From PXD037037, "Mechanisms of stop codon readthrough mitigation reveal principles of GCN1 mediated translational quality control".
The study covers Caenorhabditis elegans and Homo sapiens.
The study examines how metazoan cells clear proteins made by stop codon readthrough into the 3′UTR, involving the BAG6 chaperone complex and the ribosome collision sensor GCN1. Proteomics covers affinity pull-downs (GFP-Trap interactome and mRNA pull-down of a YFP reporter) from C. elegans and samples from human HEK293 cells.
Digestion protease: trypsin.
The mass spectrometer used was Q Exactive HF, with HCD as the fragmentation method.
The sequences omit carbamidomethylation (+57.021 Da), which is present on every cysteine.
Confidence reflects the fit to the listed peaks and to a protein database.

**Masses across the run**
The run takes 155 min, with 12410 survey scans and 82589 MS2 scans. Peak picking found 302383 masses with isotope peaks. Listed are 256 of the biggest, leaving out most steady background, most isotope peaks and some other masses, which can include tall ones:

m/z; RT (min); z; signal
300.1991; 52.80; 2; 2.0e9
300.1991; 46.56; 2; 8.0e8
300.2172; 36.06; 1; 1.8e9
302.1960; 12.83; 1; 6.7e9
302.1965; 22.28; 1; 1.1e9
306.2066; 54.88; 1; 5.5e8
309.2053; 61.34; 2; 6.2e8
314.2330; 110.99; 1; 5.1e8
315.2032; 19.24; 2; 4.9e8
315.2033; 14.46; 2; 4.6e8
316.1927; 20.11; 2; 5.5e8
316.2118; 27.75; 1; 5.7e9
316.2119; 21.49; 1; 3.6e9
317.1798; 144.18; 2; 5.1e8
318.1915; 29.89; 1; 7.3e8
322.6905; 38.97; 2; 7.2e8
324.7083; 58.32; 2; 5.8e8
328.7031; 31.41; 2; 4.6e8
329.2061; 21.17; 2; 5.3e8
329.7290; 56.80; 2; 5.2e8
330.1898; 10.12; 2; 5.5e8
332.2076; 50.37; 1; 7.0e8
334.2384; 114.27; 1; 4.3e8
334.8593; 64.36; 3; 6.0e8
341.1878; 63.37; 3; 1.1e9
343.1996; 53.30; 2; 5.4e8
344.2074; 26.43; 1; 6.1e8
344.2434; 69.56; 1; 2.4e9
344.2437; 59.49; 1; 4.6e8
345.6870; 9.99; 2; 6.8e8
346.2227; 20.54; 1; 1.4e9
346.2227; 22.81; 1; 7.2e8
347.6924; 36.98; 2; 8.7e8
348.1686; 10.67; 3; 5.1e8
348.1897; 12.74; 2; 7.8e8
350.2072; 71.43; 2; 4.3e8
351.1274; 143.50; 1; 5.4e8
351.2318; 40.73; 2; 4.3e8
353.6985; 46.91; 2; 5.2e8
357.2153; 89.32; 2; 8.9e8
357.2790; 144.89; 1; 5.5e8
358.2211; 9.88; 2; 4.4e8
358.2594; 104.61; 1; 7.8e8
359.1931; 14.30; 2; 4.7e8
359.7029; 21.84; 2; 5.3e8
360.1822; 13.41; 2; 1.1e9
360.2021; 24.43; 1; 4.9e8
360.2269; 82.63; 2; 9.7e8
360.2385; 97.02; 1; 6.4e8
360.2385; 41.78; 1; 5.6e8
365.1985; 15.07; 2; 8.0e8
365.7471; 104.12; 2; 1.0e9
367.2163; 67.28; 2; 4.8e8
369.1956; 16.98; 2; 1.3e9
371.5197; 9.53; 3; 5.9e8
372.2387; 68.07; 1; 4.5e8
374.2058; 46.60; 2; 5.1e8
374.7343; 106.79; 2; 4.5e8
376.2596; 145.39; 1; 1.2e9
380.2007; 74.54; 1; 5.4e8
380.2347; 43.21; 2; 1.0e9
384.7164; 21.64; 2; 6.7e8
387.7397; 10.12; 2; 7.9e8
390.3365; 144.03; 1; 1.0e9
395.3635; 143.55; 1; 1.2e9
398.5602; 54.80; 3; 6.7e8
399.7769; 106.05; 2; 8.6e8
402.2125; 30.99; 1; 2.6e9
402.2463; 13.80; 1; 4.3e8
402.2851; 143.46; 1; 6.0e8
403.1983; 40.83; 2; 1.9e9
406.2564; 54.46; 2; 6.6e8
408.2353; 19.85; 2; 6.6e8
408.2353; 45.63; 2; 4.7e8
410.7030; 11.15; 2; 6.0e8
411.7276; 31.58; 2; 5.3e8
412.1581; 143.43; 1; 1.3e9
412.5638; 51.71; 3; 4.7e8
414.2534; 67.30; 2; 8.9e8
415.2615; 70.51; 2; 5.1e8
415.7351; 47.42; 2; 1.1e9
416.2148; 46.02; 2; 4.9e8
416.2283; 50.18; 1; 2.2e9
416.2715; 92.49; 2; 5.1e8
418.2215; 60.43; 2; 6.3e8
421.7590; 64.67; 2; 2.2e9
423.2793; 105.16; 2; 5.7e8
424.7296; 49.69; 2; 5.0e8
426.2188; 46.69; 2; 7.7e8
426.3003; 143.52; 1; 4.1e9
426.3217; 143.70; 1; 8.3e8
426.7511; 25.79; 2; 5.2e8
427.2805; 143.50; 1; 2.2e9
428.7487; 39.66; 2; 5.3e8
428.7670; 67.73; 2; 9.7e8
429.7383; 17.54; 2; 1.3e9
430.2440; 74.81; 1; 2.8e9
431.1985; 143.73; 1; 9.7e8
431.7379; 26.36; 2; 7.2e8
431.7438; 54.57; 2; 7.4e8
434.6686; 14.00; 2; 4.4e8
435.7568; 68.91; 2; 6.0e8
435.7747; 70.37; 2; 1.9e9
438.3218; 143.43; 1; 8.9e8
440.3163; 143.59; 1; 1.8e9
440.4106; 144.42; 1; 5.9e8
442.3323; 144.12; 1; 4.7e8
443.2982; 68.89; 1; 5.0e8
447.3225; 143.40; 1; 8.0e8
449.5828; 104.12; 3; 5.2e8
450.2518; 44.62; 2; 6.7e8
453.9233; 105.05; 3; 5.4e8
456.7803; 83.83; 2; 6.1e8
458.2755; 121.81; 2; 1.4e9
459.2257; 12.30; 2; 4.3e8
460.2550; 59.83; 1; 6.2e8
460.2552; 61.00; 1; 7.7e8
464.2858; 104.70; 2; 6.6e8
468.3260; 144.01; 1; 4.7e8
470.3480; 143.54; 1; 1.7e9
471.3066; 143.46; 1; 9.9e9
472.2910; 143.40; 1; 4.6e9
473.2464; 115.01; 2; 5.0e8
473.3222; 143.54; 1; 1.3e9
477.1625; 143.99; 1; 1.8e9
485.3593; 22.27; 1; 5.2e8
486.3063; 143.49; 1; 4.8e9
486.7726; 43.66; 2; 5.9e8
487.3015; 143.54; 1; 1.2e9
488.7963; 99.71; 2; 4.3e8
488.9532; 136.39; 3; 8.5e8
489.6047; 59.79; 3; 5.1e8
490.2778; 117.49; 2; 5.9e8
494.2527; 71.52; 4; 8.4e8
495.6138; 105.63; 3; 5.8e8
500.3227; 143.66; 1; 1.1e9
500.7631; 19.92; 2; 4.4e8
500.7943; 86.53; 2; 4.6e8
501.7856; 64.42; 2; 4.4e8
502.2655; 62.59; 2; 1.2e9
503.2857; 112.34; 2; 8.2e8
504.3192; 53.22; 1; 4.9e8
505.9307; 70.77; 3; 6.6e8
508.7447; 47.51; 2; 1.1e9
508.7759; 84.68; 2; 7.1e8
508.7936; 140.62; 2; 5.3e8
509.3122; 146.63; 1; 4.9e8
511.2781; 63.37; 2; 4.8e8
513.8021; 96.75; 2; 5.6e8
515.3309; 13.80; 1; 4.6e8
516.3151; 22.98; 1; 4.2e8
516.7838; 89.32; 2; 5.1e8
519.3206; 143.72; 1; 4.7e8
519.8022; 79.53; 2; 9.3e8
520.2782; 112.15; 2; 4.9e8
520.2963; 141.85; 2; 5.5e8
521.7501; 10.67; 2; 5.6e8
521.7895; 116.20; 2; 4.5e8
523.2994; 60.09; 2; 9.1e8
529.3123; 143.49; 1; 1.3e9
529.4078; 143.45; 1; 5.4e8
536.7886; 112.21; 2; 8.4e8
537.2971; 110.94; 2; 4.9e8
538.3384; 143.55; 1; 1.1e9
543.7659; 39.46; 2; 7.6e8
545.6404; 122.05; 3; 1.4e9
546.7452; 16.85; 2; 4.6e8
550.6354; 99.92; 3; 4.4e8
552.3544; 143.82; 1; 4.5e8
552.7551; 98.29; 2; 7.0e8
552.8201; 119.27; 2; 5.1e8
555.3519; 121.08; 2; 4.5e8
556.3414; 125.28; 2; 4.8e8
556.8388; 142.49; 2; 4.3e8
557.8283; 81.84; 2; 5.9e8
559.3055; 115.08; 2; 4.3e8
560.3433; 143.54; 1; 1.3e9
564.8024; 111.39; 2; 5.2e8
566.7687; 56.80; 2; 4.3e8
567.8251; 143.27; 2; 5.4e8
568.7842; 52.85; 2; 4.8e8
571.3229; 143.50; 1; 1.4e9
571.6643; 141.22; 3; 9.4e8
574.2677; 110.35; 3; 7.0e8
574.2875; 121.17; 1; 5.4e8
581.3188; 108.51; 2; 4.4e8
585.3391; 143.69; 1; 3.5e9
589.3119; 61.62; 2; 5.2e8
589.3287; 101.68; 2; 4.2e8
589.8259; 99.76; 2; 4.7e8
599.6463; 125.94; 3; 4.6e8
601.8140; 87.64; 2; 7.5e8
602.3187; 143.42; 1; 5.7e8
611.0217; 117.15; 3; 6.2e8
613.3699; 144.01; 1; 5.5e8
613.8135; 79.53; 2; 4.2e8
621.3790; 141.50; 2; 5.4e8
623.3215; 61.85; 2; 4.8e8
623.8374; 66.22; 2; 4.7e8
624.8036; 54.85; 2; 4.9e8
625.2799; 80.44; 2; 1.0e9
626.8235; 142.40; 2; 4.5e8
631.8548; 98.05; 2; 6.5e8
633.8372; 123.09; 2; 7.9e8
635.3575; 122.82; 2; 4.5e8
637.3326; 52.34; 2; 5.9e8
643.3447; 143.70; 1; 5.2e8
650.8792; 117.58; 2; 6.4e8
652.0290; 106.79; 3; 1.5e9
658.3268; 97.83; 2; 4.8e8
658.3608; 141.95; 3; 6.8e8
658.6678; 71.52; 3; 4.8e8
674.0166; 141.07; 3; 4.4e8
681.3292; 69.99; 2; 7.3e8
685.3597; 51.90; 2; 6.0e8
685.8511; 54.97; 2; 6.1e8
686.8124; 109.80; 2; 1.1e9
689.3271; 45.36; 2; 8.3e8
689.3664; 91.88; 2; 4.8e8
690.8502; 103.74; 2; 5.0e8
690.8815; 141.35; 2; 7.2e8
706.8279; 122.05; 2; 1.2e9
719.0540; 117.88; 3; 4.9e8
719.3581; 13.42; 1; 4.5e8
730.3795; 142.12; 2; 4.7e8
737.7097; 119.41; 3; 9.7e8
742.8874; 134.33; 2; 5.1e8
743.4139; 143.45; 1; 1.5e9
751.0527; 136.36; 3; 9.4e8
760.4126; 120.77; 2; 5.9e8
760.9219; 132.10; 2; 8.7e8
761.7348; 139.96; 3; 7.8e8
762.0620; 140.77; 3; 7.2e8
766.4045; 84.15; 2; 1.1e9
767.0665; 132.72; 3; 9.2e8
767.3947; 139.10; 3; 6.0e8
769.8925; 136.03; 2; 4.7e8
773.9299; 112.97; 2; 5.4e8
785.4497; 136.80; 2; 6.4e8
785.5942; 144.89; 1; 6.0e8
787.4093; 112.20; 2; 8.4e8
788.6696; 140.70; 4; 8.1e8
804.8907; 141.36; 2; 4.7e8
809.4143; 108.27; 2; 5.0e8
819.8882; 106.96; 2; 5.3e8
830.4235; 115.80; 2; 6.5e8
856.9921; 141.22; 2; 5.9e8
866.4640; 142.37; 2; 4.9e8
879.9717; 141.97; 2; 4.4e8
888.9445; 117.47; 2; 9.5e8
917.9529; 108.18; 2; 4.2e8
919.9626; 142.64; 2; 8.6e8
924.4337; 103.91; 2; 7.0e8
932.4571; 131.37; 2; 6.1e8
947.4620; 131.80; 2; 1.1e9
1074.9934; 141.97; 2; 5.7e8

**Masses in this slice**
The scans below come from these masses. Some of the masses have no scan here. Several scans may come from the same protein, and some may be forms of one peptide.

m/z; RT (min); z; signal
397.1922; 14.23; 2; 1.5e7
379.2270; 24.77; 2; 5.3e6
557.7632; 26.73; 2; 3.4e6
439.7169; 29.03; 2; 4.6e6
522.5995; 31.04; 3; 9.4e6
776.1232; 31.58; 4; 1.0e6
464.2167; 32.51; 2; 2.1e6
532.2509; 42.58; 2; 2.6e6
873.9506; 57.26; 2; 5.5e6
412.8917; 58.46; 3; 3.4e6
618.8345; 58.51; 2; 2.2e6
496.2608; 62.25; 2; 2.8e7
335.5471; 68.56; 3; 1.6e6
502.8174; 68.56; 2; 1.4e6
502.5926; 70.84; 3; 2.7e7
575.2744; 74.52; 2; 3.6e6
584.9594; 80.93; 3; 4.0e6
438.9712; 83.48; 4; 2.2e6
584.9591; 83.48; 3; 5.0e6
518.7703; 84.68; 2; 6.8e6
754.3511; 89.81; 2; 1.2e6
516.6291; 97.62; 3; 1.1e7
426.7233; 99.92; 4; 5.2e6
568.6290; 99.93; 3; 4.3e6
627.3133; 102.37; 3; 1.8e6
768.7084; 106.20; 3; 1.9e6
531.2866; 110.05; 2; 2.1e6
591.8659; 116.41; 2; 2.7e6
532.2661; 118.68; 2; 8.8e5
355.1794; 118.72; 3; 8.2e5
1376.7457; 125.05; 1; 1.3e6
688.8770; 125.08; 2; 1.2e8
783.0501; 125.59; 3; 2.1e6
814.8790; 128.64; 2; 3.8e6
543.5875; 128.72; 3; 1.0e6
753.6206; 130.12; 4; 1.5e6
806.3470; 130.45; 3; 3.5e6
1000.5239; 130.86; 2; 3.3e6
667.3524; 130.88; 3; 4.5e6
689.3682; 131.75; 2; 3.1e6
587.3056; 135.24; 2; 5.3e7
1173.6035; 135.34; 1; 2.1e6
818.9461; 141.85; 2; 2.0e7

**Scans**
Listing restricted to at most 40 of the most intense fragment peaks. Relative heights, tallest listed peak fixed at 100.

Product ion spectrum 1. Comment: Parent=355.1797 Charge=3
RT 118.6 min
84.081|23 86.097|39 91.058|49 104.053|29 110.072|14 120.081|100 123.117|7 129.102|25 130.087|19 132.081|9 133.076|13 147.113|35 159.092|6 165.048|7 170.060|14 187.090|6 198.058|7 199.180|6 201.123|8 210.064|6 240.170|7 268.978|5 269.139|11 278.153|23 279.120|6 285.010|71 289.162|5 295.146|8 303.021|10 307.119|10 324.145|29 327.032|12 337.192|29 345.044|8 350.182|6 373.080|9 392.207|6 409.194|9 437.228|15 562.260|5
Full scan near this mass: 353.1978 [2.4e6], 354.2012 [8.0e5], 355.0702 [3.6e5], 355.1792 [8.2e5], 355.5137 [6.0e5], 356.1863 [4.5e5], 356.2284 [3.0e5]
Annotation: imm. K-17 (84.081) | imm. L/I (86.097) | imm. M (104.053) | imm. H (110.072) | imm. F (120.081) | y1-18 (129.102) | y1-17 (130.087) | y1 (147.113) | imm. W (159.092) | y2 (278.153) | b2 (324.145) | y3 (409.194) | b3 (437.228)
Top hit: WHLAFMMK
Confidence in the match: 98%
Protein: CYtochrome P450 family (cyp-14a5, Q27531)

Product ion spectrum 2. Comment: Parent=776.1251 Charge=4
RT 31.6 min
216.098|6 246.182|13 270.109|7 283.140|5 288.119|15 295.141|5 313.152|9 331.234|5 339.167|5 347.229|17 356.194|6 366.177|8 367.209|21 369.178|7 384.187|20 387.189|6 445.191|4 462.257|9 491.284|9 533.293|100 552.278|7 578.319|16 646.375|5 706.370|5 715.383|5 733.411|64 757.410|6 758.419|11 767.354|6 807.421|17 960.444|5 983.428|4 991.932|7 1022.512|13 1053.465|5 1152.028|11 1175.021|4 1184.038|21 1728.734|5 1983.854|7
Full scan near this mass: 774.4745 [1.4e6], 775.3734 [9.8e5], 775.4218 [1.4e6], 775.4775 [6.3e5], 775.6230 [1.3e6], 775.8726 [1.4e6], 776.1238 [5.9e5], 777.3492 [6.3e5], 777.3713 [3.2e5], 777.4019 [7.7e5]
Annotation: none
Top hit: unassigned

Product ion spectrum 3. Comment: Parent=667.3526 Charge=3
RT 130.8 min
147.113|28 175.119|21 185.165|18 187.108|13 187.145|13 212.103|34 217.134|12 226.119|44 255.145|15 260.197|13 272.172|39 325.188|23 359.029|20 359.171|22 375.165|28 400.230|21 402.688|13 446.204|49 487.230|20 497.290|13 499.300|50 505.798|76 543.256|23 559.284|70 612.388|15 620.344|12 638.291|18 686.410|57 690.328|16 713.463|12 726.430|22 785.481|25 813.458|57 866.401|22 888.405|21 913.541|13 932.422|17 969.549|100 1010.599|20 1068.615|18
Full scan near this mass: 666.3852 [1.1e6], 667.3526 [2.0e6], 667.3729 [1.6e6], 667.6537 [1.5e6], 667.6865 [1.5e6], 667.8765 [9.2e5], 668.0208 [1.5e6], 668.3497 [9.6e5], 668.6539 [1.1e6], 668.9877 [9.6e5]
Annotation: y1 (175.119) | internal VS (187.108) | b2 (212.103) | internal QP (226.119) | y2-17 (255.145) | y2 (272.172) | internal VQP (325.188) | internal PFN (359.171) | b3 (375.165) | y3 (400.230) | b4 (446.204) | internal PFNQ (487.230) | y4 (499.300) | b5 (543.256) | y5 (612.388) | b6 (690.328) | y6 (726.430) | y7 (813.458) | b8 (932.422) | y9 (969.549) | y10 (1068.615)
Top hit: PNYAPFNQVGVSNIVQPR
Confidence in the match: 99%
Protein: CUB_2 domain-containing protein (hpo-6, Q95Y17)

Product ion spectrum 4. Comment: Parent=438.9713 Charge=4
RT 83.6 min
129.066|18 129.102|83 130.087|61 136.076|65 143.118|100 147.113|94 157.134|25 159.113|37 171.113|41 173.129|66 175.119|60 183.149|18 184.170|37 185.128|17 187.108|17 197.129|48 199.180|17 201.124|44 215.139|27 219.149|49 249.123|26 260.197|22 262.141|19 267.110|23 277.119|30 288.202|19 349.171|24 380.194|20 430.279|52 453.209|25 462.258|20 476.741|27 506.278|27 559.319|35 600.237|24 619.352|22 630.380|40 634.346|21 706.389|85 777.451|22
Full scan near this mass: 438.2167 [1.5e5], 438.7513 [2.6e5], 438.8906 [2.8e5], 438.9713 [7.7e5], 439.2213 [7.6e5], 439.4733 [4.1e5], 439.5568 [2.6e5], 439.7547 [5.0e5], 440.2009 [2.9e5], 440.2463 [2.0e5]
Annotation: y1-18 (129.102) | y1-17 (130.087) | y1 (147.113) | a2 (159.113) | b2 (187.108) | y2 (262.141) | y3 (349.171) | internal LEH (380.194) | b4 (453.209) | y4 (462.258) | y8-17^2+ (476.741) | b5 (600.237)
Top hit: SVHEM(+15.99)LAQLEHISDK
Confidence in the match: 99%
Protein: CYtochrome P450 family (cyp-14a5, Q27531)

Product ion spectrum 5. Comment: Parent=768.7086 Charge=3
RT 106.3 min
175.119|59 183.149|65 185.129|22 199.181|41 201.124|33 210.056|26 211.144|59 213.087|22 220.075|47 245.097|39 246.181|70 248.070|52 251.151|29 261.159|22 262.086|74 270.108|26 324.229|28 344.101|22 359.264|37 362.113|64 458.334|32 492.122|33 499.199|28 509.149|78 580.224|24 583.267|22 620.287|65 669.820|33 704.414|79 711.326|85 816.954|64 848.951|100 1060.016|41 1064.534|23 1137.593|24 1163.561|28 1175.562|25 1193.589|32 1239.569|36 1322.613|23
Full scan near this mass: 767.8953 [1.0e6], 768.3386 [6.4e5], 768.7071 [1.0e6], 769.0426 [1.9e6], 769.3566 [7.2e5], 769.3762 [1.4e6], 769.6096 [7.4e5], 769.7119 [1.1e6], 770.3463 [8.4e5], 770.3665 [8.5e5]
Annotation: a2 (220.075) | y2 (246.181) | b2 (248.070) | internal PIL (324.229) | b3-18 (344.101) | y3 (359.264) | b3 (362.113) | y4 (458.334) | b4-17 (492.122) | b4 (509.149) | y15-64^2+ (816.954) | y15^2+ (848.951) | y9 (1064.534) | y10-64 (1137.593)
Top hit: CSNM(+15.99)VPILATHM(+15.99)NTEDVLVK
Confidence in the match: 90%
Protein: CYtochrome P450 family (cyp-14a5, Q27531)

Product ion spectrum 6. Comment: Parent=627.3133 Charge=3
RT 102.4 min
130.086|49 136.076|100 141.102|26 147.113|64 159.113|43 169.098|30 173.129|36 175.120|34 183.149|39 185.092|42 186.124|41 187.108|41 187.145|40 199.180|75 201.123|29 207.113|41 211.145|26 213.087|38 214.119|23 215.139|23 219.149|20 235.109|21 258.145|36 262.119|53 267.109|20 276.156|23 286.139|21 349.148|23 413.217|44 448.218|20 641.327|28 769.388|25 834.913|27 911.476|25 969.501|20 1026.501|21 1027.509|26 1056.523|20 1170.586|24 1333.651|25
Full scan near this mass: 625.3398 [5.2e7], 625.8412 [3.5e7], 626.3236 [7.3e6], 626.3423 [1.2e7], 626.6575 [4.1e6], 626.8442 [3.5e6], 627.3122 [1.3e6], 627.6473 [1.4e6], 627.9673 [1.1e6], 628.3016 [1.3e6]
Annotation: y1-17 (130.086) | imm. Y (136.076) | y1 (147.113) | a2 (159.113) | b2-18 (169.098) | internal SL-28 (173.129) | internal NV-28 (186.124) | b2 (187.108) | internal SL (201.123) | y3^2+ (207.113) | internal NV (214.119) | internal SF (235.109) | y2-18 (258.145) | internal FN (262.119) | internal HE (267.109) | y2 (276.156) | y3 (413.217) | b4 (448.218) | y5 (641.327) | y6 (769.388) | y8 (969.501) | y9 (1056.523) | y10 (1170.586) | y11 (1333.651)
Top hit: VSFNVYNSSLQDIHEK
Confidence in the match: 99%
Protein: C3HC-type domain-containing protein (npp-27, Q9GYR0)

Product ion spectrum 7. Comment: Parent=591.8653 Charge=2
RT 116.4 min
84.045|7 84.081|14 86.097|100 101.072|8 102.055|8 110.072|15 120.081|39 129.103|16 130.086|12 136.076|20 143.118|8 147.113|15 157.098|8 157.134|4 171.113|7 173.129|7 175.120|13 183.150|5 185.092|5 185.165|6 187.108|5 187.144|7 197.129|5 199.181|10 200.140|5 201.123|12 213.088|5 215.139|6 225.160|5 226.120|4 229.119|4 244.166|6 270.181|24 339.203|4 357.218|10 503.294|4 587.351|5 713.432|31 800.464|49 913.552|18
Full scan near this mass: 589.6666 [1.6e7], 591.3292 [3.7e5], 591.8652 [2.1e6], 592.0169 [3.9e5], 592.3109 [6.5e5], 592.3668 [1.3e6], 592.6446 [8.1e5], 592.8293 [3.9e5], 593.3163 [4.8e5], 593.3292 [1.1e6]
Annotation: imm. Q-17 (84.045) | imm. L/I (86.097) | imm. Q (101.072) | a2 (129.103) | internal GL-28 (143.118) | b2 (157.098) | internal GL (171.113) | internal IS-28 (173.129) | y1 (175.120) | internal SP (185.092) | internal IS (201.123) | b3 (270.181) | internal PIQ (339.203) | y6^2+ (357.218) | y4 (503.294) | y6 (713.432) | y7 (800.464) | y8 (913.552)
Top hit: VGLISPIQVTR
Confidence in the match: 99%
Protein: Delta-like protein (dsl-6, O45602)

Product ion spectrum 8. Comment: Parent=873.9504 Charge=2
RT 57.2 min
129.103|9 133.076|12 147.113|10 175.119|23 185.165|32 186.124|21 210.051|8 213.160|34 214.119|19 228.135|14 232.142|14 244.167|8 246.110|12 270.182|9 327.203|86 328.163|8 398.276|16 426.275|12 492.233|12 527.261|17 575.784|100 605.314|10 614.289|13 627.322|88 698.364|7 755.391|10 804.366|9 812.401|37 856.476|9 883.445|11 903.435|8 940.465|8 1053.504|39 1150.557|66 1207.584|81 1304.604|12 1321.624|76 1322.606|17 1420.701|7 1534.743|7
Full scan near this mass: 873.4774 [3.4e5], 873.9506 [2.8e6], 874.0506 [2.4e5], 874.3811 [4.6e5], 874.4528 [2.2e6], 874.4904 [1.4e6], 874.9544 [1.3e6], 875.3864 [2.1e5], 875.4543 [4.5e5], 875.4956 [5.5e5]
Annotation: y1 (175.119) | a2 (185.165) | internal NV-28 (186.124) | b2 (213.160) | internal NV (214.119) | internal IN (228.135) | y2 (232.142) | b3 (327.203) | internal NVN (328.163) | a4 (398.276) | b4 (426.275) | y12^2+ (527.261) | y13^2+ (575.784) | y6 (627.322) | y7 (698.364) | y8 (755.391) | y9 (812.401) | y10 (883.445) | y11 (940.465) | y12 (1053.504) | y13 (1150.557) | y14 (1207.584) | y15-17 (1304.604) | y15 (1321.624) | y16 (1420.701) | y17 (1534.743)
Top hit: VINVNGPP(+15.99)GAGGAP(+15.99)GPQGR
Confidence in the match: 70%
Lower-ranked matches: something unlisted, 30%
Protein: COLlagen structural (dpy-14, G5EEB6), if the peptide is right

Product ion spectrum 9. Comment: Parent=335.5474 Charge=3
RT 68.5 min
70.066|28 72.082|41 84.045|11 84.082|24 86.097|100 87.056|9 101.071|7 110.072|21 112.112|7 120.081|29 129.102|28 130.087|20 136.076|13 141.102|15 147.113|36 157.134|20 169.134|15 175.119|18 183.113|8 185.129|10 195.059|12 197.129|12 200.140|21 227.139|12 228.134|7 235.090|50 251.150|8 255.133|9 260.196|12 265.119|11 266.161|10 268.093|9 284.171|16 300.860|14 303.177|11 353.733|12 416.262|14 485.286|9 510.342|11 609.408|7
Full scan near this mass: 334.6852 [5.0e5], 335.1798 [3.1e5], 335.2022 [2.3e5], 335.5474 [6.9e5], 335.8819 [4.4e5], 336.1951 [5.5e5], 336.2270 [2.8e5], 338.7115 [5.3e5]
Annotation: imm. P (70.066) | imm. V (72.082) | imm. K-17 (84.082) | imm. L/I (86.097) | a1 (87.056) | imm. H (110.072) | y1-18 (129.102) | y1-17 (130.087) | y1 (147.113) | internal IA-28 (157.134) | internal PV-28 (169.134) | internal IA (185.129) | internal PV (197.129) | a2 (200.140) | b2 (228.134) | internal IH (251.150) | y2-18 (266.161) | y2 (284.171) | y6^2+ (353.733) | y4 (510.342) | y5 (609.408)
Top hit: NIAPVLIHK
Confidence in the match: 99%
Protein: Caveolin-2 (cav-2, Q18879)

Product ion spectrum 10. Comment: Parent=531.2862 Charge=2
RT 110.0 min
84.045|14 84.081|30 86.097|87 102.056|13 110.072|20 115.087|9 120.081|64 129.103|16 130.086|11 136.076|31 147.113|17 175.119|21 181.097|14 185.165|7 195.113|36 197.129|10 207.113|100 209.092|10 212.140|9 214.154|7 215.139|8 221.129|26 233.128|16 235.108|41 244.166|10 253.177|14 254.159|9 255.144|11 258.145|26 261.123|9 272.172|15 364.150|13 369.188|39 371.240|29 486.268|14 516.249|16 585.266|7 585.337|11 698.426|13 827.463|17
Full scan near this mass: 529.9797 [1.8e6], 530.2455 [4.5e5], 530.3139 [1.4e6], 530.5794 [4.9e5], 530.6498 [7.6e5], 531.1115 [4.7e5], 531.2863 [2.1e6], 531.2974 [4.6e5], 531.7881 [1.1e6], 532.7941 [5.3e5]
Annotation: imm. E-18 (84.045) | imm. L/I (86.097) | imm. E (102.056) | imm. F (120.081) | y1 (175.119) | internal VP (197.129) | a2 (207.113) | b2 (235.108) | y2-18 (254.159) | y2-17 (255.144) | y2 (272.172) | b3 (364.150) | y3 (371.240) | y4 (486.268) | y5 (585.337) | y6 (698.426) | y7 (827.463)
Top hit: SFELVDVPR
Confidence in the match: 99%
Protein: Nuclear pore protein (npp-13, Q9BKT9)

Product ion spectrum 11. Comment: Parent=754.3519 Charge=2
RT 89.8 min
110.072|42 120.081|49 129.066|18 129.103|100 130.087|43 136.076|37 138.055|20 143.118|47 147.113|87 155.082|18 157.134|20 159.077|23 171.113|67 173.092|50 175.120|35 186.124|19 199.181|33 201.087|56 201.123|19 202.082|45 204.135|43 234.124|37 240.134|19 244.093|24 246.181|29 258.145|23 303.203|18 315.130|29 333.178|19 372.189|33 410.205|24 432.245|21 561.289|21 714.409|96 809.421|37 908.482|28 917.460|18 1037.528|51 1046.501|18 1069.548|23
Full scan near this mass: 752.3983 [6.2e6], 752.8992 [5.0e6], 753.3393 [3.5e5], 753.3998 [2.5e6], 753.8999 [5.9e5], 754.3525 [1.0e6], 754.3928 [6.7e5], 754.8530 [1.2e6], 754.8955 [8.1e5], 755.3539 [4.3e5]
Annotation: imm. F (120.081) | y1-18 (129.103) | y1-17 (130.087) | y1 (147.113) | a2 (173.092) | y2-18 (186.124) | b2 (201.087) | y2 (204.135) | y3 (303.203) | b3 (315.130) | y4 (432.245) | y5 (561.289) | y8 (917.460) | y9 (1046.501)
Top hit: AENFEEQVEEVGK
Confidence in the match: 99%
Protein: Major facilitator superfamily (MFS) profile domain-containing protein (mct-2, Q9UAT3)

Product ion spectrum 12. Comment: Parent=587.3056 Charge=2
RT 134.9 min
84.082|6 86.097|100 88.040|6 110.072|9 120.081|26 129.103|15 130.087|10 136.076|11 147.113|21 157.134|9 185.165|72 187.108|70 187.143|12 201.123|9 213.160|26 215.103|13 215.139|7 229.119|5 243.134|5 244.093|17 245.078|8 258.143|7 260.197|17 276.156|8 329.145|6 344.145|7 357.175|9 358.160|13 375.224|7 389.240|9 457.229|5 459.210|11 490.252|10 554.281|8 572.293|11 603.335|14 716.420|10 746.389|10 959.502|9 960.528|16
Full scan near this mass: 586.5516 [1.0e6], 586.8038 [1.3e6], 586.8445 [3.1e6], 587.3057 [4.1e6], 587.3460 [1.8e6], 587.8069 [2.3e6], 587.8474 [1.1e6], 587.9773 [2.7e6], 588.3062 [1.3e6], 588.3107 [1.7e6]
Annotation: imm. K-17 (84.082) | imm. L/I (86.097) | a1 (88.040) | y1-18 (129.103) | y1-17 (130.087) | y1 (147.113) | a2 (187.108) | internal LD-28 (201.123) | b2 (215.103) | internal EI-28 (215.139) | internal LD (229.119) | internal EI (243.134) | internal NE (244.093) | y2 (260.197) | b3 (329.145) | internal LDD (344.145) | internal NEI (357.175) | y3 (375.224) | internal ILDD (457.229) | y4 (490.252) | y5 (603.335) | y6 (716.420) | y8 (959.502)
Top hit: DVNEILDDLK
Confidence in the match: 99%
Protein: Probable NADH dehydrogenase [ubiquinone] flavoprotein 2, mitochondrial (nduv-2, Q20719)

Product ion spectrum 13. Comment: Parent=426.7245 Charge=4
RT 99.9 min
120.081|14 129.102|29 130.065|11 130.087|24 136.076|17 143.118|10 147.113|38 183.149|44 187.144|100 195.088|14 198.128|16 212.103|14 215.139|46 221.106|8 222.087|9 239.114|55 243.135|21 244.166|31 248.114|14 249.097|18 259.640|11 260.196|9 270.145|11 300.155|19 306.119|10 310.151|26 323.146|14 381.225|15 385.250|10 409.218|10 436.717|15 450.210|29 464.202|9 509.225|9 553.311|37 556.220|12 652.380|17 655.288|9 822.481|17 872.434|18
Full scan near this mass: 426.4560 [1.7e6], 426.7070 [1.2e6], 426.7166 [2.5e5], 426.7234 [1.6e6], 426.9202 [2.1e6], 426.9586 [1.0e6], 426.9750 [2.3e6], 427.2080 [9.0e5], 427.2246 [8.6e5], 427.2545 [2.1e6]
Annotation: y1-18 (129.102) | y1-17 (130.087) | y1 (147.113) | b2-18 (248.114) | b2-17 (249.097) | b3-17 (306.119) | b3 (323.146) | y8^2+ (436.717) | b4 (509.225) | y8 (872.434)
Top hit: QHGWLPISAMHEVAK
Confidence in the match: 90%
Protein: Probable NADH dehydrogenase [ubiquinone] flavoprotein 2, mitochondrial (nduv-2, Q20719)

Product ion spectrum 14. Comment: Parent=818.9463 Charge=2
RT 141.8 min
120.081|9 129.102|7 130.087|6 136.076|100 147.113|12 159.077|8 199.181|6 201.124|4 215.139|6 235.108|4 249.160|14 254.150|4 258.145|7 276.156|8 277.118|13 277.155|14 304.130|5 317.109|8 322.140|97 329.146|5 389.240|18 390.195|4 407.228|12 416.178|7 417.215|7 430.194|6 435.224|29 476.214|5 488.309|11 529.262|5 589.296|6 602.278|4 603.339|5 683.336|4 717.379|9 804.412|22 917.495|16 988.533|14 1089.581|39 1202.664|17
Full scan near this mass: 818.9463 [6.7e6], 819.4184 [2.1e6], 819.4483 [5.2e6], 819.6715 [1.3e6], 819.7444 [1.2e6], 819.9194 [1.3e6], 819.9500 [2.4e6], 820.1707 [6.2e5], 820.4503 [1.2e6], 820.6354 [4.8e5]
Annotation: none
Top hit: unknown

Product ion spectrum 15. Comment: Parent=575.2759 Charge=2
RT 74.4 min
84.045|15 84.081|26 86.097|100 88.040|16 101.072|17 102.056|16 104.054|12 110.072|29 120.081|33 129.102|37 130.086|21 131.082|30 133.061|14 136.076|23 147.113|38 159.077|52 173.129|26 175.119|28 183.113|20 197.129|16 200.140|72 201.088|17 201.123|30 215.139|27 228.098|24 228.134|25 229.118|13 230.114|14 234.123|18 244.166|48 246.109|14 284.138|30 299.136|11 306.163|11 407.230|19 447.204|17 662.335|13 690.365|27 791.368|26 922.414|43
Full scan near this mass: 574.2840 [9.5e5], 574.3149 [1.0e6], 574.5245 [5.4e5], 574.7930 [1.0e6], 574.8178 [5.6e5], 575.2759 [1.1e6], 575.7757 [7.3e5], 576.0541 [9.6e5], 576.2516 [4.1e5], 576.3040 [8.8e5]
Annotation: imm. E-18 (84.045) | imm. L/I (86.097) | imm. Q (101.072) | imm. E (102.056) | imm. M (104.054) | y1 (175.119) | a2 (200.140) | b2 (228.134) | y2 (306.163) | y5 (662.335) | y6 (791.368) | y7 (922.414)
Top hit: NLMEEQVMR
Confidence in the match: 99%
Protein: CYtochrome P450 family (cyp-14a5, Q27531)

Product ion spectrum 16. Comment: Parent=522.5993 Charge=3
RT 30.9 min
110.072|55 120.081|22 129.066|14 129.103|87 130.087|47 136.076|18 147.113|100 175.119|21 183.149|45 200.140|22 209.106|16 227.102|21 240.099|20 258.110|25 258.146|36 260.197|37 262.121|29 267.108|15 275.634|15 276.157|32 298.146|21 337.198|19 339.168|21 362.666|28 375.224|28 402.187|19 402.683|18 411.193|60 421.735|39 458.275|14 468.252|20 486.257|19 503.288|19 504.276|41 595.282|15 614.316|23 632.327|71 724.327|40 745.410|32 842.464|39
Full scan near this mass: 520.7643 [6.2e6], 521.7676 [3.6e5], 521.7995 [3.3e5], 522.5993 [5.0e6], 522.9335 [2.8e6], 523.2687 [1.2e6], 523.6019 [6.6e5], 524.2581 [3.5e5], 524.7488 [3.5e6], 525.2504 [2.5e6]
Annotation: imm. H (110.072) | y1-18 (129.103) | y1-17 (130.087) | y1 (147.113) | b2 (200.140) | internal EP (227.102) | internal EQ-18 (240.099) | internal EQ (258.110) | y2-18 (258.146) | internal HE (267.108) | y2 (276.157) | b5^2+ (298.146) | b3 (337.198) | b6^2+ (362.666) | y3 (375.224) | b7-18^2+ (402.187) | b7-17^2+ (402.683) | b7^2+ (411.193) | y7^2+ (421.735) | y8^2+ (486.257) | y4 (503.288) | b5 (595.282) | y5-18 (614.316) | y5 (632.327) | b6 (724.327) | y6 (745.410) | y7 (842.464)
Top hit: KAHEEEPIEQVEK
Confidence in the match: 99%
Protein: 26S rRNA (cytosine-C(5))-methyltransferase nsun-1 (nsun-1, Q9TYV5)

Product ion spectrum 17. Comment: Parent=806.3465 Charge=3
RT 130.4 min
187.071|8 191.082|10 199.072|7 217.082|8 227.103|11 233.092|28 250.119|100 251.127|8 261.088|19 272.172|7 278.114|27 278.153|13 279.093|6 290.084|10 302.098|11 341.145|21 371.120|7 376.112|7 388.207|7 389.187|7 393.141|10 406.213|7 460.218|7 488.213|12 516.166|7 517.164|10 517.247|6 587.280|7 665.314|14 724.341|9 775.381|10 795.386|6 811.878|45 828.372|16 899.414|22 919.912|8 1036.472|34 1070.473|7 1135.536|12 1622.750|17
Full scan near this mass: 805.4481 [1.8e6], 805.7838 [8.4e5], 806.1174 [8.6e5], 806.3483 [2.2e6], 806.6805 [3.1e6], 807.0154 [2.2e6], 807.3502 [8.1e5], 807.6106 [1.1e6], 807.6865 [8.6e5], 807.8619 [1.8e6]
Annotation: internal GE (187.071) | internal ES-18 (199.072) | internal ES (217.082) | internal EP (227.103) | a2 (250.119) | b2-17 (261.088) | b2 (278.114) | y2 (278.153) | internal DGE (302.098) | internal PEN (341.145) | b3-17 (376.112) | y3-17 (389.187) | b3 (393.141) | y3 (406.213) | internal PENF (488.213) | y4-17 (517.247) | internal PENFV (587.280) | y5 (665.314) | internal PENFVH (724.341) | y13^2+ (811.878) | y6 (828.372) | y7 (899.414) | y15^2+ (919.912) | y8 (1036.472) | y18^2+ (1070.473) | y9 (1135.536) | y13 (1622.750)
Top hit: NYDGESEPENFVHAYMQQMK
Confidence in the match: 99%
Protein: CYtochrome P450 family (cyp-14a5, Q27531)

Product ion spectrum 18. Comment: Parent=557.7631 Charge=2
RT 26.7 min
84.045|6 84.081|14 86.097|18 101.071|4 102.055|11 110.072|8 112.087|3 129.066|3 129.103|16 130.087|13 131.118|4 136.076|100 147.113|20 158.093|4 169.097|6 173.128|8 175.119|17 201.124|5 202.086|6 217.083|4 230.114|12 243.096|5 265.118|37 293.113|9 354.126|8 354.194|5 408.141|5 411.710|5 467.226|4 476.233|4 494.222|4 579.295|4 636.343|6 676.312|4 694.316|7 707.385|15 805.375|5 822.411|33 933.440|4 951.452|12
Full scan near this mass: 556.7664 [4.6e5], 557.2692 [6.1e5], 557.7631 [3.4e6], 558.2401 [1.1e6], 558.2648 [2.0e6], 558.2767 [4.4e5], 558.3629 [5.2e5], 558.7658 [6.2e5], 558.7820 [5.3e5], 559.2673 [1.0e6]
Annotation: imm. E-18 (84.045) | imm. K-17 (84.081) | internal AG-28 (101.071) | imm. E (102.055) | imm. R-17 (112.087) | internal AG (129.066) | y1-18 (129.103) | y1-17 (130.087) | imm. Y (136.076) | y1 (147.113) | a2 (265.118) | b2 (293.113) | y6^2+ (354.194) | b3 (408.141) | y7^2+ (411.710) | y8-18^2+ (467.226) | y8^2+ (476.233) | y5 (636.343) | y6 (707.385) | y7-17 (805.375) | y7 (822.411) | y8-18 (933.440) | y8 (951.452)
Top hit: YEDAGRFEK
Confidence in the match: 99%
Protein: CYtochrome P450 family (cyp-14a5, Q27531)

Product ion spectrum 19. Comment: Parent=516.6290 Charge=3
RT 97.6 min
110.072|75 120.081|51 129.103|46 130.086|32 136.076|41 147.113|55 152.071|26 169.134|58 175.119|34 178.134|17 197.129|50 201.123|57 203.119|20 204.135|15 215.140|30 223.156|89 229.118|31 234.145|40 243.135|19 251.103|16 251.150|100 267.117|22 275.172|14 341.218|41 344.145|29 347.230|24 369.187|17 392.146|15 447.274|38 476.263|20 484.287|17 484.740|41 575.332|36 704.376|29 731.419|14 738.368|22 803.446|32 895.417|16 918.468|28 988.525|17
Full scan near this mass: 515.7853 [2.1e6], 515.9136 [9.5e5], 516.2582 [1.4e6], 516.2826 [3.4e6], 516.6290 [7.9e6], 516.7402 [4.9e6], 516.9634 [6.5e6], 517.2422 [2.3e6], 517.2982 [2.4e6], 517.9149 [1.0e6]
Annotation: imm. H (110.072) | y1-18 (129.103) | y1-17 (130.086) | imm. Y (136.076) | y1 (147.113) | a2 (223.156) | b2 (251.150) | y3 (347.230) | b4 (447.274) | y4 (484.287) | y6 (704.376) | b7 (731.419) | y9 (988.525)
Top hit: HLPVIGNLGYHSIK
Confidence in the match: 99%
Protein: CYtochrome P450 family (cyp-14a5, Q27531)

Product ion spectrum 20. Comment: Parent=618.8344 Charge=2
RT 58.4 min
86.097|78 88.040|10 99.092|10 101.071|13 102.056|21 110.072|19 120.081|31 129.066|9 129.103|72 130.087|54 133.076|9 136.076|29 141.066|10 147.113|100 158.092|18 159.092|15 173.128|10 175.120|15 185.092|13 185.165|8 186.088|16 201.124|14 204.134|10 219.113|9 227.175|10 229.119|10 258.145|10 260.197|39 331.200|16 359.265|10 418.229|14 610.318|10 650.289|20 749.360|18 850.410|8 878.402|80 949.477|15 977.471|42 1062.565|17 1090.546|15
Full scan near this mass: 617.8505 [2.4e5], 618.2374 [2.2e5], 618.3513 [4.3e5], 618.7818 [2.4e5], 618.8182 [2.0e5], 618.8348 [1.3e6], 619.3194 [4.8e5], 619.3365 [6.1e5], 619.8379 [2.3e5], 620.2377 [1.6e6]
Annotation: imm. L/I (86.097) | imm. E (102.056) | y1-18 (129.103) | y1-17 (130.087) | imm. Y (136.076) | y1 (147.113) | internal VE-28 (201.124) | internal VE (229.119) | y2 (260.197) | y3 (359.265) | precursor-17^2+ (610.318) | b5 (650.289) | b6 (749.360) | a7 (850.410) | b7 (878.402) | a8 (949.477) | b8 (977.471) | a9 (1062.565) | b9 (1090.546)
Top hit: SRENYVEVLK
Confidence in the match: 99%
Protein: 26S rRNA (cytosine-C(5))-methyltransferase nsun-1 (nsun-1, Q9TYV5)

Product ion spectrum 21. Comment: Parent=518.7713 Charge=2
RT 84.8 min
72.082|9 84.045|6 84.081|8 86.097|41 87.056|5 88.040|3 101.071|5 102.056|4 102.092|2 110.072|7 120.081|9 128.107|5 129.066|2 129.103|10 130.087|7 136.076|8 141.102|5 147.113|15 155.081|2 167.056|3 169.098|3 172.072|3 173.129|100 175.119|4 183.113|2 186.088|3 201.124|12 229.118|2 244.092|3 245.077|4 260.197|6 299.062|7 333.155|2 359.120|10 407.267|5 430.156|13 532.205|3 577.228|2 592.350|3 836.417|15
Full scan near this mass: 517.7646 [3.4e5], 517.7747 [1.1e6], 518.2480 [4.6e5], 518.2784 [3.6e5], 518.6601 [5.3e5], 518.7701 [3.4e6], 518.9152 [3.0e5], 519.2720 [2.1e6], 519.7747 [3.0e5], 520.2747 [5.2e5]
Annotation: imm. E-18 (84.045) | imm. K-17 (84.081) | imm. L/I (86.097) | imm. N (87.056) | imm. D (88.040) | imm. E (102.056) | imm. F (120.081) | y1-18 (129.103) | y1-17 (130.087) | y1 (147.113) | a2 (173.129) | b2-18 (183.113) | internal NA (186.088) | b2 (201.124) | internal ID (229.118) | internal EN (244.092) | internal DE (245.077) | y2 (260.197) | internal NAF (333.155) | internal DEN (359.120) | y3 (407.267) | internal DENA (430.156) | y5 (592.350) | y7 (836.417)
Top hit: SIDENAFLK
Confidence in the match: 99%
Protein: CUB_2 domain-containing protein (hpo-6, Q95Y17)

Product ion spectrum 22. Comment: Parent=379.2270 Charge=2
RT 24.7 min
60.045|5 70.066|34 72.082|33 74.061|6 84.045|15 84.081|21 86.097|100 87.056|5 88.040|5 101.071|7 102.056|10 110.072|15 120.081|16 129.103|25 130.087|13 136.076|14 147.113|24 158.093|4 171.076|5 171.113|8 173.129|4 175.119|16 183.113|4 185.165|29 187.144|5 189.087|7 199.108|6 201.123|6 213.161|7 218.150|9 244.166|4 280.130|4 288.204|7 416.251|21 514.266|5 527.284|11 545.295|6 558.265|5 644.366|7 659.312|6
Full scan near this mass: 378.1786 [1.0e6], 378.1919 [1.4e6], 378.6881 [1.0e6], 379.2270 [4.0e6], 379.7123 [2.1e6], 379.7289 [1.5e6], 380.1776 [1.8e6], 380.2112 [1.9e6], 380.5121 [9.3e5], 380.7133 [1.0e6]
Annotation: imm. P (70.066) | imm. V (72.082) | imm. T (74.061) | imm. E-18 (84.045) | imm. K-17 (84.081) | imm. L/I (86.097) | imm. E (102.056) | y1-18 (129.103) | y1-17 (130.087) | y1 (147.113) | internal PT-28 (171.113) | a2 (185.165) | internal PT (199.108) | y2-17 (201.123) | b2 (213.161) | y2 (218.150) | y4 (416.251) | y5-18 (527.284) | y5 (545.295) | y6 (644.366)
Top hit: IVEPTAK
Confidence in the match: 99%
Protein: C3HC-type domain-containing protein (npp-27, Q9GYR0)

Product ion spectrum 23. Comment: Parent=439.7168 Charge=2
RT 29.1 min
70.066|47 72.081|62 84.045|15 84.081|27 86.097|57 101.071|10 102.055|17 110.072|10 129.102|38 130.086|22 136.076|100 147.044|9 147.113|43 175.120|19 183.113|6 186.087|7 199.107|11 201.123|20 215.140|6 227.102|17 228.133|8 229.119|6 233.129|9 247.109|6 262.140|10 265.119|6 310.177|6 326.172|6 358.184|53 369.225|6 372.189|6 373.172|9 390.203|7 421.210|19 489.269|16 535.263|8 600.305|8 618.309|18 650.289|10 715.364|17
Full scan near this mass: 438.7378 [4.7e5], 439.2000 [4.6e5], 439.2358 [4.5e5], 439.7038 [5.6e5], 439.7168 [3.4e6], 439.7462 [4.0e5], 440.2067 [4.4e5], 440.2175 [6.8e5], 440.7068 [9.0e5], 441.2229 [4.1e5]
Annotation: imm. P (70.066) | imm. V (72.081) | imm. E-18 (84.045) | imm. K-17 (84.081) | imm. Q (101.071) | imm. E (102.055) | y1-18 (129.102) | y1-17 (130.086) | imm. Y (136.076) | y1 (147.113) | internal PE-28 (199.107) | internal EV-28 (201.123) | internal PE (227.102) | internal VQ (228.133) | internal EV (229.119) | a2 (233.129) | y2 (262.140) | internal PEV (326.172) | y6^2+ (358.184) | y3-18 (372.189) | y3-17 (373.172) | y4 (489.269) | y5-18 (600.305) | y5 (618.309) | y6 (715.364)
Top hit: YPEVQDK
Confidence in the match: 99%
Protein: CYtochrome P450 family (cyp-14a5, Q27531)

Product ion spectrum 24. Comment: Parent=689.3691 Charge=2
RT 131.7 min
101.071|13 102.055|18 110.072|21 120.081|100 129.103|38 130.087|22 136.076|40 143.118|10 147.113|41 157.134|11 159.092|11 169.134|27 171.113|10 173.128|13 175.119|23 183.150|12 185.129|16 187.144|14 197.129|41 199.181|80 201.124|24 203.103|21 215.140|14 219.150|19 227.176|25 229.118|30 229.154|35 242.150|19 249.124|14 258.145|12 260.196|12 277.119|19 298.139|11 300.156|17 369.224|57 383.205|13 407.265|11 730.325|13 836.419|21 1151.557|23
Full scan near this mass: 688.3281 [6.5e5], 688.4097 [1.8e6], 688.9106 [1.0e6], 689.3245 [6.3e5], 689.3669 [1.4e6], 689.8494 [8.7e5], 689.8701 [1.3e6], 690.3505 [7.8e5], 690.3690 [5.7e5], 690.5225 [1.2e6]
Compared with scan 21, this peptide measures about 341.20 Da heavier. The peaks in common include scan 21's y1, y2, y3 and y7.
Annotation: imm. E (102.055) | imm. F (120.081) | y1-18 (129.103) | y1-17 (130.087) | y1 (147.113) | a2 (199.181) | b2 (227.176) | y2 (260.196) | y3 (407.265) | y7 (836.419) | y10 (1151.557)
Top hit: LLN(+0.98)SIDENAFLK
Confidence in the match: 80%
Lower-ranked matches: something unlisted, 20%
Protein: CUB_2 domain-containing protein (hpo-6, Q95Y17), if the peptide is right

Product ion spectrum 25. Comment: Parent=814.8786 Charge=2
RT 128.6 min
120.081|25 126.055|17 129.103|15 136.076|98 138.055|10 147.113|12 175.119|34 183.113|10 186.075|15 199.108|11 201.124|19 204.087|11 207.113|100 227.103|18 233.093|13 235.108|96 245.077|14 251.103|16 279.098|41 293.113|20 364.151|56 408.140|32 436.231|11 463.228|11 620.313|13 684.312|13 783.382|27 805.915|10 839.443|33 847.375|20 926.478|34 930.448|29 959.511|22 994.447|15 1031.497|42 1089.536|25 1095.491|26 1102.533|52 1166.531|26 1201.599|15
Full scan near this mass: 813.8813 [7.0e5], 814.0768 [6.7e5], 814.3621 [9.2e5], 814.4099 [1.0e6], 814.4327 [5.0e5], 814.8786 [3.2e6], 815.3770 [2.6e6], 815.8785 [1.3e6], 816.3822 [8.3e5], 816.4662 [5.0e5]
Annotation: imm. F (120.081) | imm. Y (136.076) | y1 (175.119) | a2 (207.113) | b2 (235.108) | internal YE (293.113) | b3 (364.151) | y3 (436.231) | y5-64 (620.313) | y5 (684.312) | y6-64 (783.382) | y6 (847.375) | y7-64 (930.448) | y7 (994.447) | y8-64 (1031.497) | y8 (1095.491) | y9-64 (1102.533) | y9 (1166.531) | y10-64 (1201.599)
Top hit: AYEVATFYTM(+15.99)FNR
Confidence in the match: 99%
Protein: Probable NADH dehydrogenase [ubiquinone] flavoprotein 2, mitochondrial (nduv-2, Q20719)

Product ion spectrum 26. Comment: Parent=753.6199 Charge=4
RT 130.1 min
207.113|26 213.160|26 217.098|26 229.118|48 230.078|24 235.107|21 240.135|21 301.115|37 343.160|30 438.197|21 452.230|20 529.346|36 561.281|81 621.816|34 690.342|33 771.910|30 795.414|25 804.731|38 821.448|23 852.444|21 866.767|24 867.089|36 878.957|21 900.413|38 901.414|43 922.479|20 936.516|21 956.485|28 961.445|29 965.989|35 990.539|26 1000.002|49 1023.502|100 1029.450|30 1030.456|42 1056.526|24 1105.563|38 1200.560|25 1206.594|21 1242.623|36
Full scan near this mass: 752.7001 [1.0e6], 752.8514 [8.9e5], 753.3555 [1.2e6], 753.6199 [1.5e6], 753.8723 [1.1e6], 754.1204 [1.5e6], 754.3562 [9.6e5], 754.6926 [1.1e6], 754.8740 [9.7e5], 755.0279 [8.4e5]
Annotation: b2 (229.118) | internal DN (230.078) | internal DNA (301.115) | b3 (343.160) | y4 (529.346) | y10^2+ (621.816) | y11^2+ (690.342) | y13^2+ (795.414) | y21^3+ (804.731) | y14^2+ (852.444) | y22^3+ (866.767) | y15-18^2+ (878.957) | y16^2+ (956.485) | y8 (990.539) | y17^2+ (1000.002) | y9 (1105.563) | y21^2+ (1206.594) | y10 (1242.623)
Top hit: IDNAWGNEISHANPLHHDQAFDLQIR
Confidence in the match: 99%
Protein: Galectin (lec-9, G5EC10)

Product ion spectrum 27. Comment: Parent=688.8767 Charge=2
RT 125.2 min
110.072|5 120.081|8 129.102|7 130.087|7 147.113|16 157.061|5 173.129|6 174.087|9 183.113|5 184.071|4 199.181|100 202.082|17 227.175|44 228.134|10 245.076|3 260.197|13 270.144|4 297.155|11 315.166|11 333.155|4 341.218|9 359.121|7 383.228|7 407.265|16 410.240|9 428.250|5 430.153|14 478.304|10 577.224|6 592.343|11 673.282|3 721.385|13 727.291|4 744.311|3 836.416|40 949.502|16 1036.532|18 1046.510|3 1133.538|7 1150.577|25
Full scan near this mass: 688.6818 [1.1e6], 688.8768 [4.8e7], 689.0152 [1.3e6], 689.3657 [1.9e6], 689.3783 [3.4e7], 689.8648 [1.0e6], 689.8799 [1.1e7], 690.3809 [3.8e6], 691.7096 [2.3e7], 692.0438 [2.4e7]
Relative to scan 21, this peptide measures about 340.21 Da heavier. The peaks in common include that scan's y1, y2, y3, y5 and y7.
Annotation: imm. F (120.081) | y1-18 (129.102) | y1-17 (130.087) | y1 (147.113) | internal NS-28 (174.087) | internal NS-18 (184.071) | a2 (199.181) | internal NS (202.082) | b2 (227.175) | internal LN (228.134) | internal DE (245.076) | y2 (260.197) | internal LNS-18 (297.155) | internal LNS (315.166) | internal NAF (333.155) | b3 (341.218) | internal DEN (359.121) | y3 (407.265) | b4-18 (410.240) | b4 (428.250) | y4 (478.304) | y5 (592.343) | y6 (721.385) | y7 (836.416) | y8 (949.502) | y9 (1036.532) | y10-17 (1133.538) | y10 (1150.577)
Top hit: LLNSIDENAFLK
Confidence in the match: 99%
Protein: CUB_2 domain-containing protein (hpo-6, Q95Y17)

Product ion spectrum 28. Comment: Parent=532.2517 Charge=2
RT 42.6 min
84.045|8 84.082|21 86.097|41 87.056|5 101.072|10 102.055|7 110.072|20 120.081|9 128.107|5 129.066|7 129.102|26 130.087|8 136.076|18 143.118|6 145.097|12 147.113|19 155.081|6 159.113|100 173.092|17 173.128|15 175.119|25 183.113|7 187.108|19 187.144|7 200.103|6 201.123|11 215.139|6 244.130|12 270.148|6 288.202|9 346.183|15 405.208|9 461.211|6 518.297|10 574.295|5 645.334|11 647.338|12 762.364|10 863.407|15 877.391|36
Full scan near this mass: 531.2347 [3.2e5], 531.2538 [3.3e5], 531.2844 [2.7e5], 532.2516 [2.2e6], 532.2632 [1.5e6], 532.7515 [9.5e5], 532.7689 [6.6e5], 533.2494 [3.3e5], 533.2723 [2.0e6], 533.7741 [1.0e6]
Annotation: imm. E-18 (84.045) | imm. L/I (86.097) | imm. E (102.055) | a2 (159.113) | y1 (175.119) | b2 (187.108) | internal IT-28 (187.144) | internal IT (215.139) | y3 (405.208) | y4 (518.297) | y5 (647.338) | y6 (762.364) | y7 (877.391)
Top hit: SVDDEITER
Confidence in the match: 99%
Protein: Zinc finger DHHC domain-containing protein 4 (dhhc-4, Q8I0G4)

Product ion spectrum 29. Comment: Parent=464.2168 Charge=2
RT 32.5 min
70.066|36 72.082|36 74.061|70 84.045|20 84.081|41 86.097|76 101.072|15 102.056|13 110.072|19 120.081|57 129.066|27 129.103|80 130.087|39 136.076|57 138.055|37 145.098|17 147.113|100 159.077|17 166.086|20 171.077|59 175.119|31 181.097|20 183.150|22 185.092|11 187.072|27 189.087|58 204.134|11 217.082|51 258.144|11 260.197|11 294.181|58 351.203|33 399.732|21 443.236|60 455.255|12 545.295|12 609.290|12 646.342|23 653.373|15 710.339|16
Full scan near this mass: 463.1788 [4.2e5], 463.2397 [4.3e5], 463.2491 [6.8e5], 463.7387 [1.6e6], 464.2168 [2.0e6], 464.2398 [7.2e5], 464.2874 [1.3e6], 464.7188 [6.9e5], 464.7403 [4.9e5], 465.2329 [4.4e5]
Annotation: imm. E-18 (84.045) | imm. K-17 (84.081) | imm. L/I (86.097) | imm. E (102.056) | y1-18 (129.103) | y1-17 (130.087) | imm. Y (136.076) | y1 (147.113)
Top hit: YCIEGASK
Confidence in the match: 55%
Lower-ranked matches: AM(+15.99)NSVDFK, 5%; something unlisted, 40%
Another sequence also explains some of the peaks.
Protein: Zinc finger DHHC domain-containing protein 4 (dhhc-4, Q8I0G4), if the peptide is right

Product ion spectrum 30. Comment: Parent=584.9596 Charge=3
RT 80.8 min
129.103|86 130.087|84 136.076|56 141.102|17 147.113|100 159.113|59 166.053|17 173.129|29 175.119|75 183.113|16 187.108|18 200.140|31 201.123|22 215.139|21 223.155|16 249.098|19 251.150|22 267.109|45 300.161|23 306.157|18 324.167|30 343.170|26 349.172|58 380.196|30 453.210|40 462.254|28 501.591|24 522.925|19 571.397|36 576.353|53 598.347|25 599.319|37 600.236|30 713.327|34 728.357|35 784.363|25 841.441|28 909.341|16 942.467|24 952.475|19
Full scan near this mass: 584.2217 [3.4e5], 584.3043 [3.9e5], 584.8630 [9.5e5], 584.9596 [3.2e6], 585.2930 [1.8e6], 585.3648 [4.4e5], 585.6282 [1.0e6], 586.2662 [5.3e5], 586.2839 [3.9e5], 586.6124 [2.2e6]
Same neutral mass as scan 4, at another charge, but 3 min earlier. Recurring here: that scan's b2, b4, y1, y3 and y4.
Annotation: y1-18 (129.103) | y1-17 (130.087) | y1 (147.113) | a2 (159.113) | internal IS-28 (173.129) | internal IS-18 (183.113) | b2 (187.108) | internal IS (201.123) | internal HI-28 (223.155) | internal HE-18 (249.098) | internal HI (251.150) | internal HE (267.109) | y5^2+ (300.161) | b3-18 (306.157) | b3 (324.167) | y3 (349.172) | internal LEH (380.196) | b4 (453.210) | y4 (462.254) | y13^3+ (522.925) | y5 (599.319) | b6 (713.327) | y6 (728.357) | b7 (784.363) | y7 (841.441) | y8-17 (952.475)
Top hit: SVHEM(+15.99)LAQLEHISDK
Confidence in the match: 99%
Protein: CYtochrome P450 family (cyp-14a5, Q27531)

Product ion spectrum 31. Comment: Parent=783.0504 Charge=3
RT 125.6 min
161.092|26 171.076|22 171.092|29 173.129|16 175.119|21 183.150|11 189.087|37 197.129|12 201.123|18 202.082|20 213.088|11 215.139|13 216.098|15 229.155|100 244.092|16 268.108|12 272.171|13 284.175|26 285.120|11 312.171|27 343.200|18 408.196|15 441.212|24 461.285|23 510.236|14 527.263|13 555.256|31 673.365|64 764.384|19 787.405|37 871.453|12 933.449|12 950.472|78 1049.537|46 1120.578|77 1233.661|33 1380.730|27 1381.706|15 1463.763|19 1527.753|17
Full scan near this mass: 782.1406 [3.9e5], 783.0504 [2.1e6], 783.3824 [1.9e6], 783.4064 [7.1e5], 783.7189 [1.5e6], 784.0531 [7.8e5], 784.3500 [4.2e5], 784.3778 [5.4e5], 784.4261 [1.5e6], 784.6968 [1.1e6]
Annotation: a2 (161.092) | b2-18 (171.076) | b2 (189.087) | internal TI-18 (197.129) | internal NS (202.082) | internal PD (213.088) | internal TI (215.139) | internal TN (216.098) | b3-18 (285.120) | internal IM(+15.99)F (408.196) | y4 (461.285) | y6 (673.365) | y13^2+ (764.384) | y7 (787.405) | y15^2+ (871.453) | y8-17 (933.449) | y8 (950.472) | y9 (1049.537) | y10 (1120.578) | y11 (1233.661) | y12 (1380.730) | y13-64 (1463.763) | y13 (1527.753)
Top hit: STNSDTTIM(+15.99)FLAVYNPDRTGK
Confidence in the match: 99%
Protein: CUB_2 domain-containing protein (hpo-6, Q95Y17)

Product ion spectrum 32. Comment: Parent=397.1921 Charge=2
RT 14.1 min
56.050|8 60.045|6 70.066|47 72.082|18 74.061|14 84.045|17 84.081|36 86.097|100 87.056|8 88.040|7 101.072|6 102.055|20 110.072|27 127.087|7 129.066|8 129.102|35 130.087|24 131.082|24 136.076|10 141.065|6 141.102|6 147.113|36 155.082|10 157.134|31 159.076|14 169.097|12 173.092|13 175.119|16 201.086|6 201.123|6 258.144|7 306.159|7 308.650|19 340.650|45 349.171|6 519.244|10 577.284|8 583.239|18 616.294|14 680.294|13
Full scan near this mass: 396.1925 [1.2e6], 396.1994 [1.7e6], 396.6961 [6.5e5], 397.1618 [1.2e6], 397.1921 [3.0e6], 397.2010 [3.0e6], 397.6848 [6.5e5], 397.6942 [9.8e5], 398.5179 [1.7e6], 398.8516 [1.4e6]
Annotation: imm. S (60.045) | imm. P (70.066) | imm. K-17 (84.081) | imm. L/I (86.097) | imm. D (88.040) | y1-18 (129.102) | y1-17 (130.087) | y1 (147.113) | y6-64^2+ (308.650) | y6^2+ (340.650) | y3 (349.171) | y5-64 (519.244) | y5 (583.239) | y6-64 (616.294) | y6 (680.294)
Top hit: LPSM(+15.99)SDK
Confidence in the match: 95%
Protein: CYtochrome P450 family (cyp-14a5, Q27531)

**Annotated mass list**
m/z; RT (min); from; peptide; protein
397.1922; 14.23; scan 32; LPSM(+15.99)SDK; cyp-14a5
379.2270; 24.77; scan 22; IVEPTAK; npp-27
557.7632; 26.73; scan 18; YEDAGRFEK; cyp-14a5
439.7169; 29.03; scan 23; YPEVQDK; cyp-14a5
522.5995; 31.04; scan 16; KAHEEEPIEQVEK; nsun-1
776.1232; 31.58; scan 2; unknown; -
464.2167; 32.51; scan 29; YCIEGASK (uncertain); dhhc-4, if the peptide is right
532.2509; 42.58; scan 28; SVDDEITER; dhhc-4
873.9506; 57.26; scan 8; VINVNGPP(+15.99)GAGGAP(+15.99)GPQGR (uncertain); dpy-14, if the peptide is right
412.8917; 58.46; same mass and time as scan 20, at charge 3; SRENYVEVLK; nsun-1
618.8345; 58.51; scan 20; SRENYVEVLK; nsun-1
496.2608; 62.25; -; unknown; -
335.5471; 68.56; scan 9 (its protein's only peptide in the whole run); NIAPVLIHK; cav-2 (rests on one peptide)
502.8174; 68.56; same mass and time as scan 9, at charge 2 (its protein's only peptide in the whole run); NIAPVLIHK; cav-2 (rests on one peptide)
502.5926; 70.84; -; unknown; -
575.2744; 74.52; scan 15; NLMEEQVMR; cyp-14a5
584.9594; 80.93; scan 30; SVHEM(+15.99)LAQLEHISDK; cyp-14a5
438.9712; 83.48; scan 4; SVHEM(+15.99)LAQLEHISDK; cyp-14a5
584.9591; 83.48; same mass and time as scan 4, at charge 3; SVHEM(+15.99)LAQLEHISDK; cyp-14a5
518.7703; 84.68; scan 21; SIDENAFLK; hpo-6
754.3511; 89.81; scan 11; AENFEEQVEEVGK; mct-2
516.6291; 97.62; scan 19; HLPVIGNLGYHSIK; cyp-14a5
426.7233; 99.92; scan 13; QHGWLPISAMHEVAK; nduv-2
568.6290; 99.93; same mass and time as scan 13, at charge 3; QHGWLPISAMHEVAK; nduv-2
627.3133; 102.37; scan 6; VSFNVYNSSLQDIHEK; npp-27
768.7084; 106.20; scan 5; CSNM(+15.99)VPILATHM(+15.99)NTEDVLVK; cyp-14a5
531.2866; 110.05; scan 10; SFELVDVPR; npp-13
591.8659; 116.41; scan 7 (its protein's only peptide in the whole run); VGLISPIQVTR; dsl-6 (rests on one peptide)
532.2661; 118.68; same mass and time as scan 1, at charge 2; WHLAFMMK; cyp-14a5
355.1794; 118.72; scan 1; WHLAFMMK; cyp-14a5
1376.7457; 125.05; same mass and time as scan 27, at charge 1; LLNSIDENAFLK; hpo-6
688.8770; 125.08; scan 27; LLNSIDENAFLK; hpo-6
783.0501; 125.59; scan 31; STNSDTTIM(+15.99)FLAVYNPDRTGK; hpo-6
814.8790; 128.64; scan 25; AYEVATFYTM(+15.99)FNR; nduv-2
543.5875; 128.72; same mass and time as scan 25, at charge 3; AYEVATFYTM(+15.99)FNR; nduv-2
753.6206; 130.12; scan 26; IDNAWGNEISHANPLHHDQAFDLQIR; lec-9
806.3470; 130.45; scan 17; NYDGESEPENFVHAYMQQMK; cyp-14a5
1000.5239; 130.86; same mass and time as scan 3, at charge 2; PNYAPFNQVGVSNIVQPR; hpo-6
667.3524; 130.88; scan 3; PNYAPFNQVGVSNIVQPR; hpo-6
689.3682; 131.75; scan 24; LLN(+0.98)SIDENAFLK (uncertain); hpo-6, if the peptide is right
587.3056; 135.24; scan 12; DVNEILDDLK; nduv-2
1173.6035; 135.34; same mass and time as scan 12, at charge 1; DVNEILDDLK; nduv-2
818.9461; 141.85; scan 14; unknown; -

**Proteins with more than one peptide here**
- Scans 1, 4, 5, 15, 17, 18, 19, 23, 30 and 32: 9 peptides of CYtochrome P450 family (cyp-14a5, Q27531). These scans cover residues 137-160, 188-196, 224-237, 257-276, 309-323, 337-343 and 359-378 of its 492 residues.
- Scans 3, 21, 27 and 31: 4 peptides of CUB_2 domain-containing protein (hpo-6, Q95Y17). These scans cover residues 75-86 and 139-177 of its 453 residues. Scan 24 may belong here too.
- Scans 6 and 22: 2 peptides of C3HC-type domain-containing protein (npp-27, Q9GYR0). These scans cover residues 108-123 and 143-149 of its 297 residues.
- Scans 12, 13 and 25: 3 peptides of Probable NADH dehydrogenase [ubiquinone] flavoprotein 2, mitochondrial (nduv-2, Q20719). These scans cover residues 78-92, 101-113 and 189-198 of its 239 residues.
- Scans 16 and 20: 2 peptides of 26S rRNA (cytosine-C(5))-methyltransferase nsun-1 (nsun-1, Q9TYV5). These scans cover residues 53-65 and 182-191 of its 664 residues.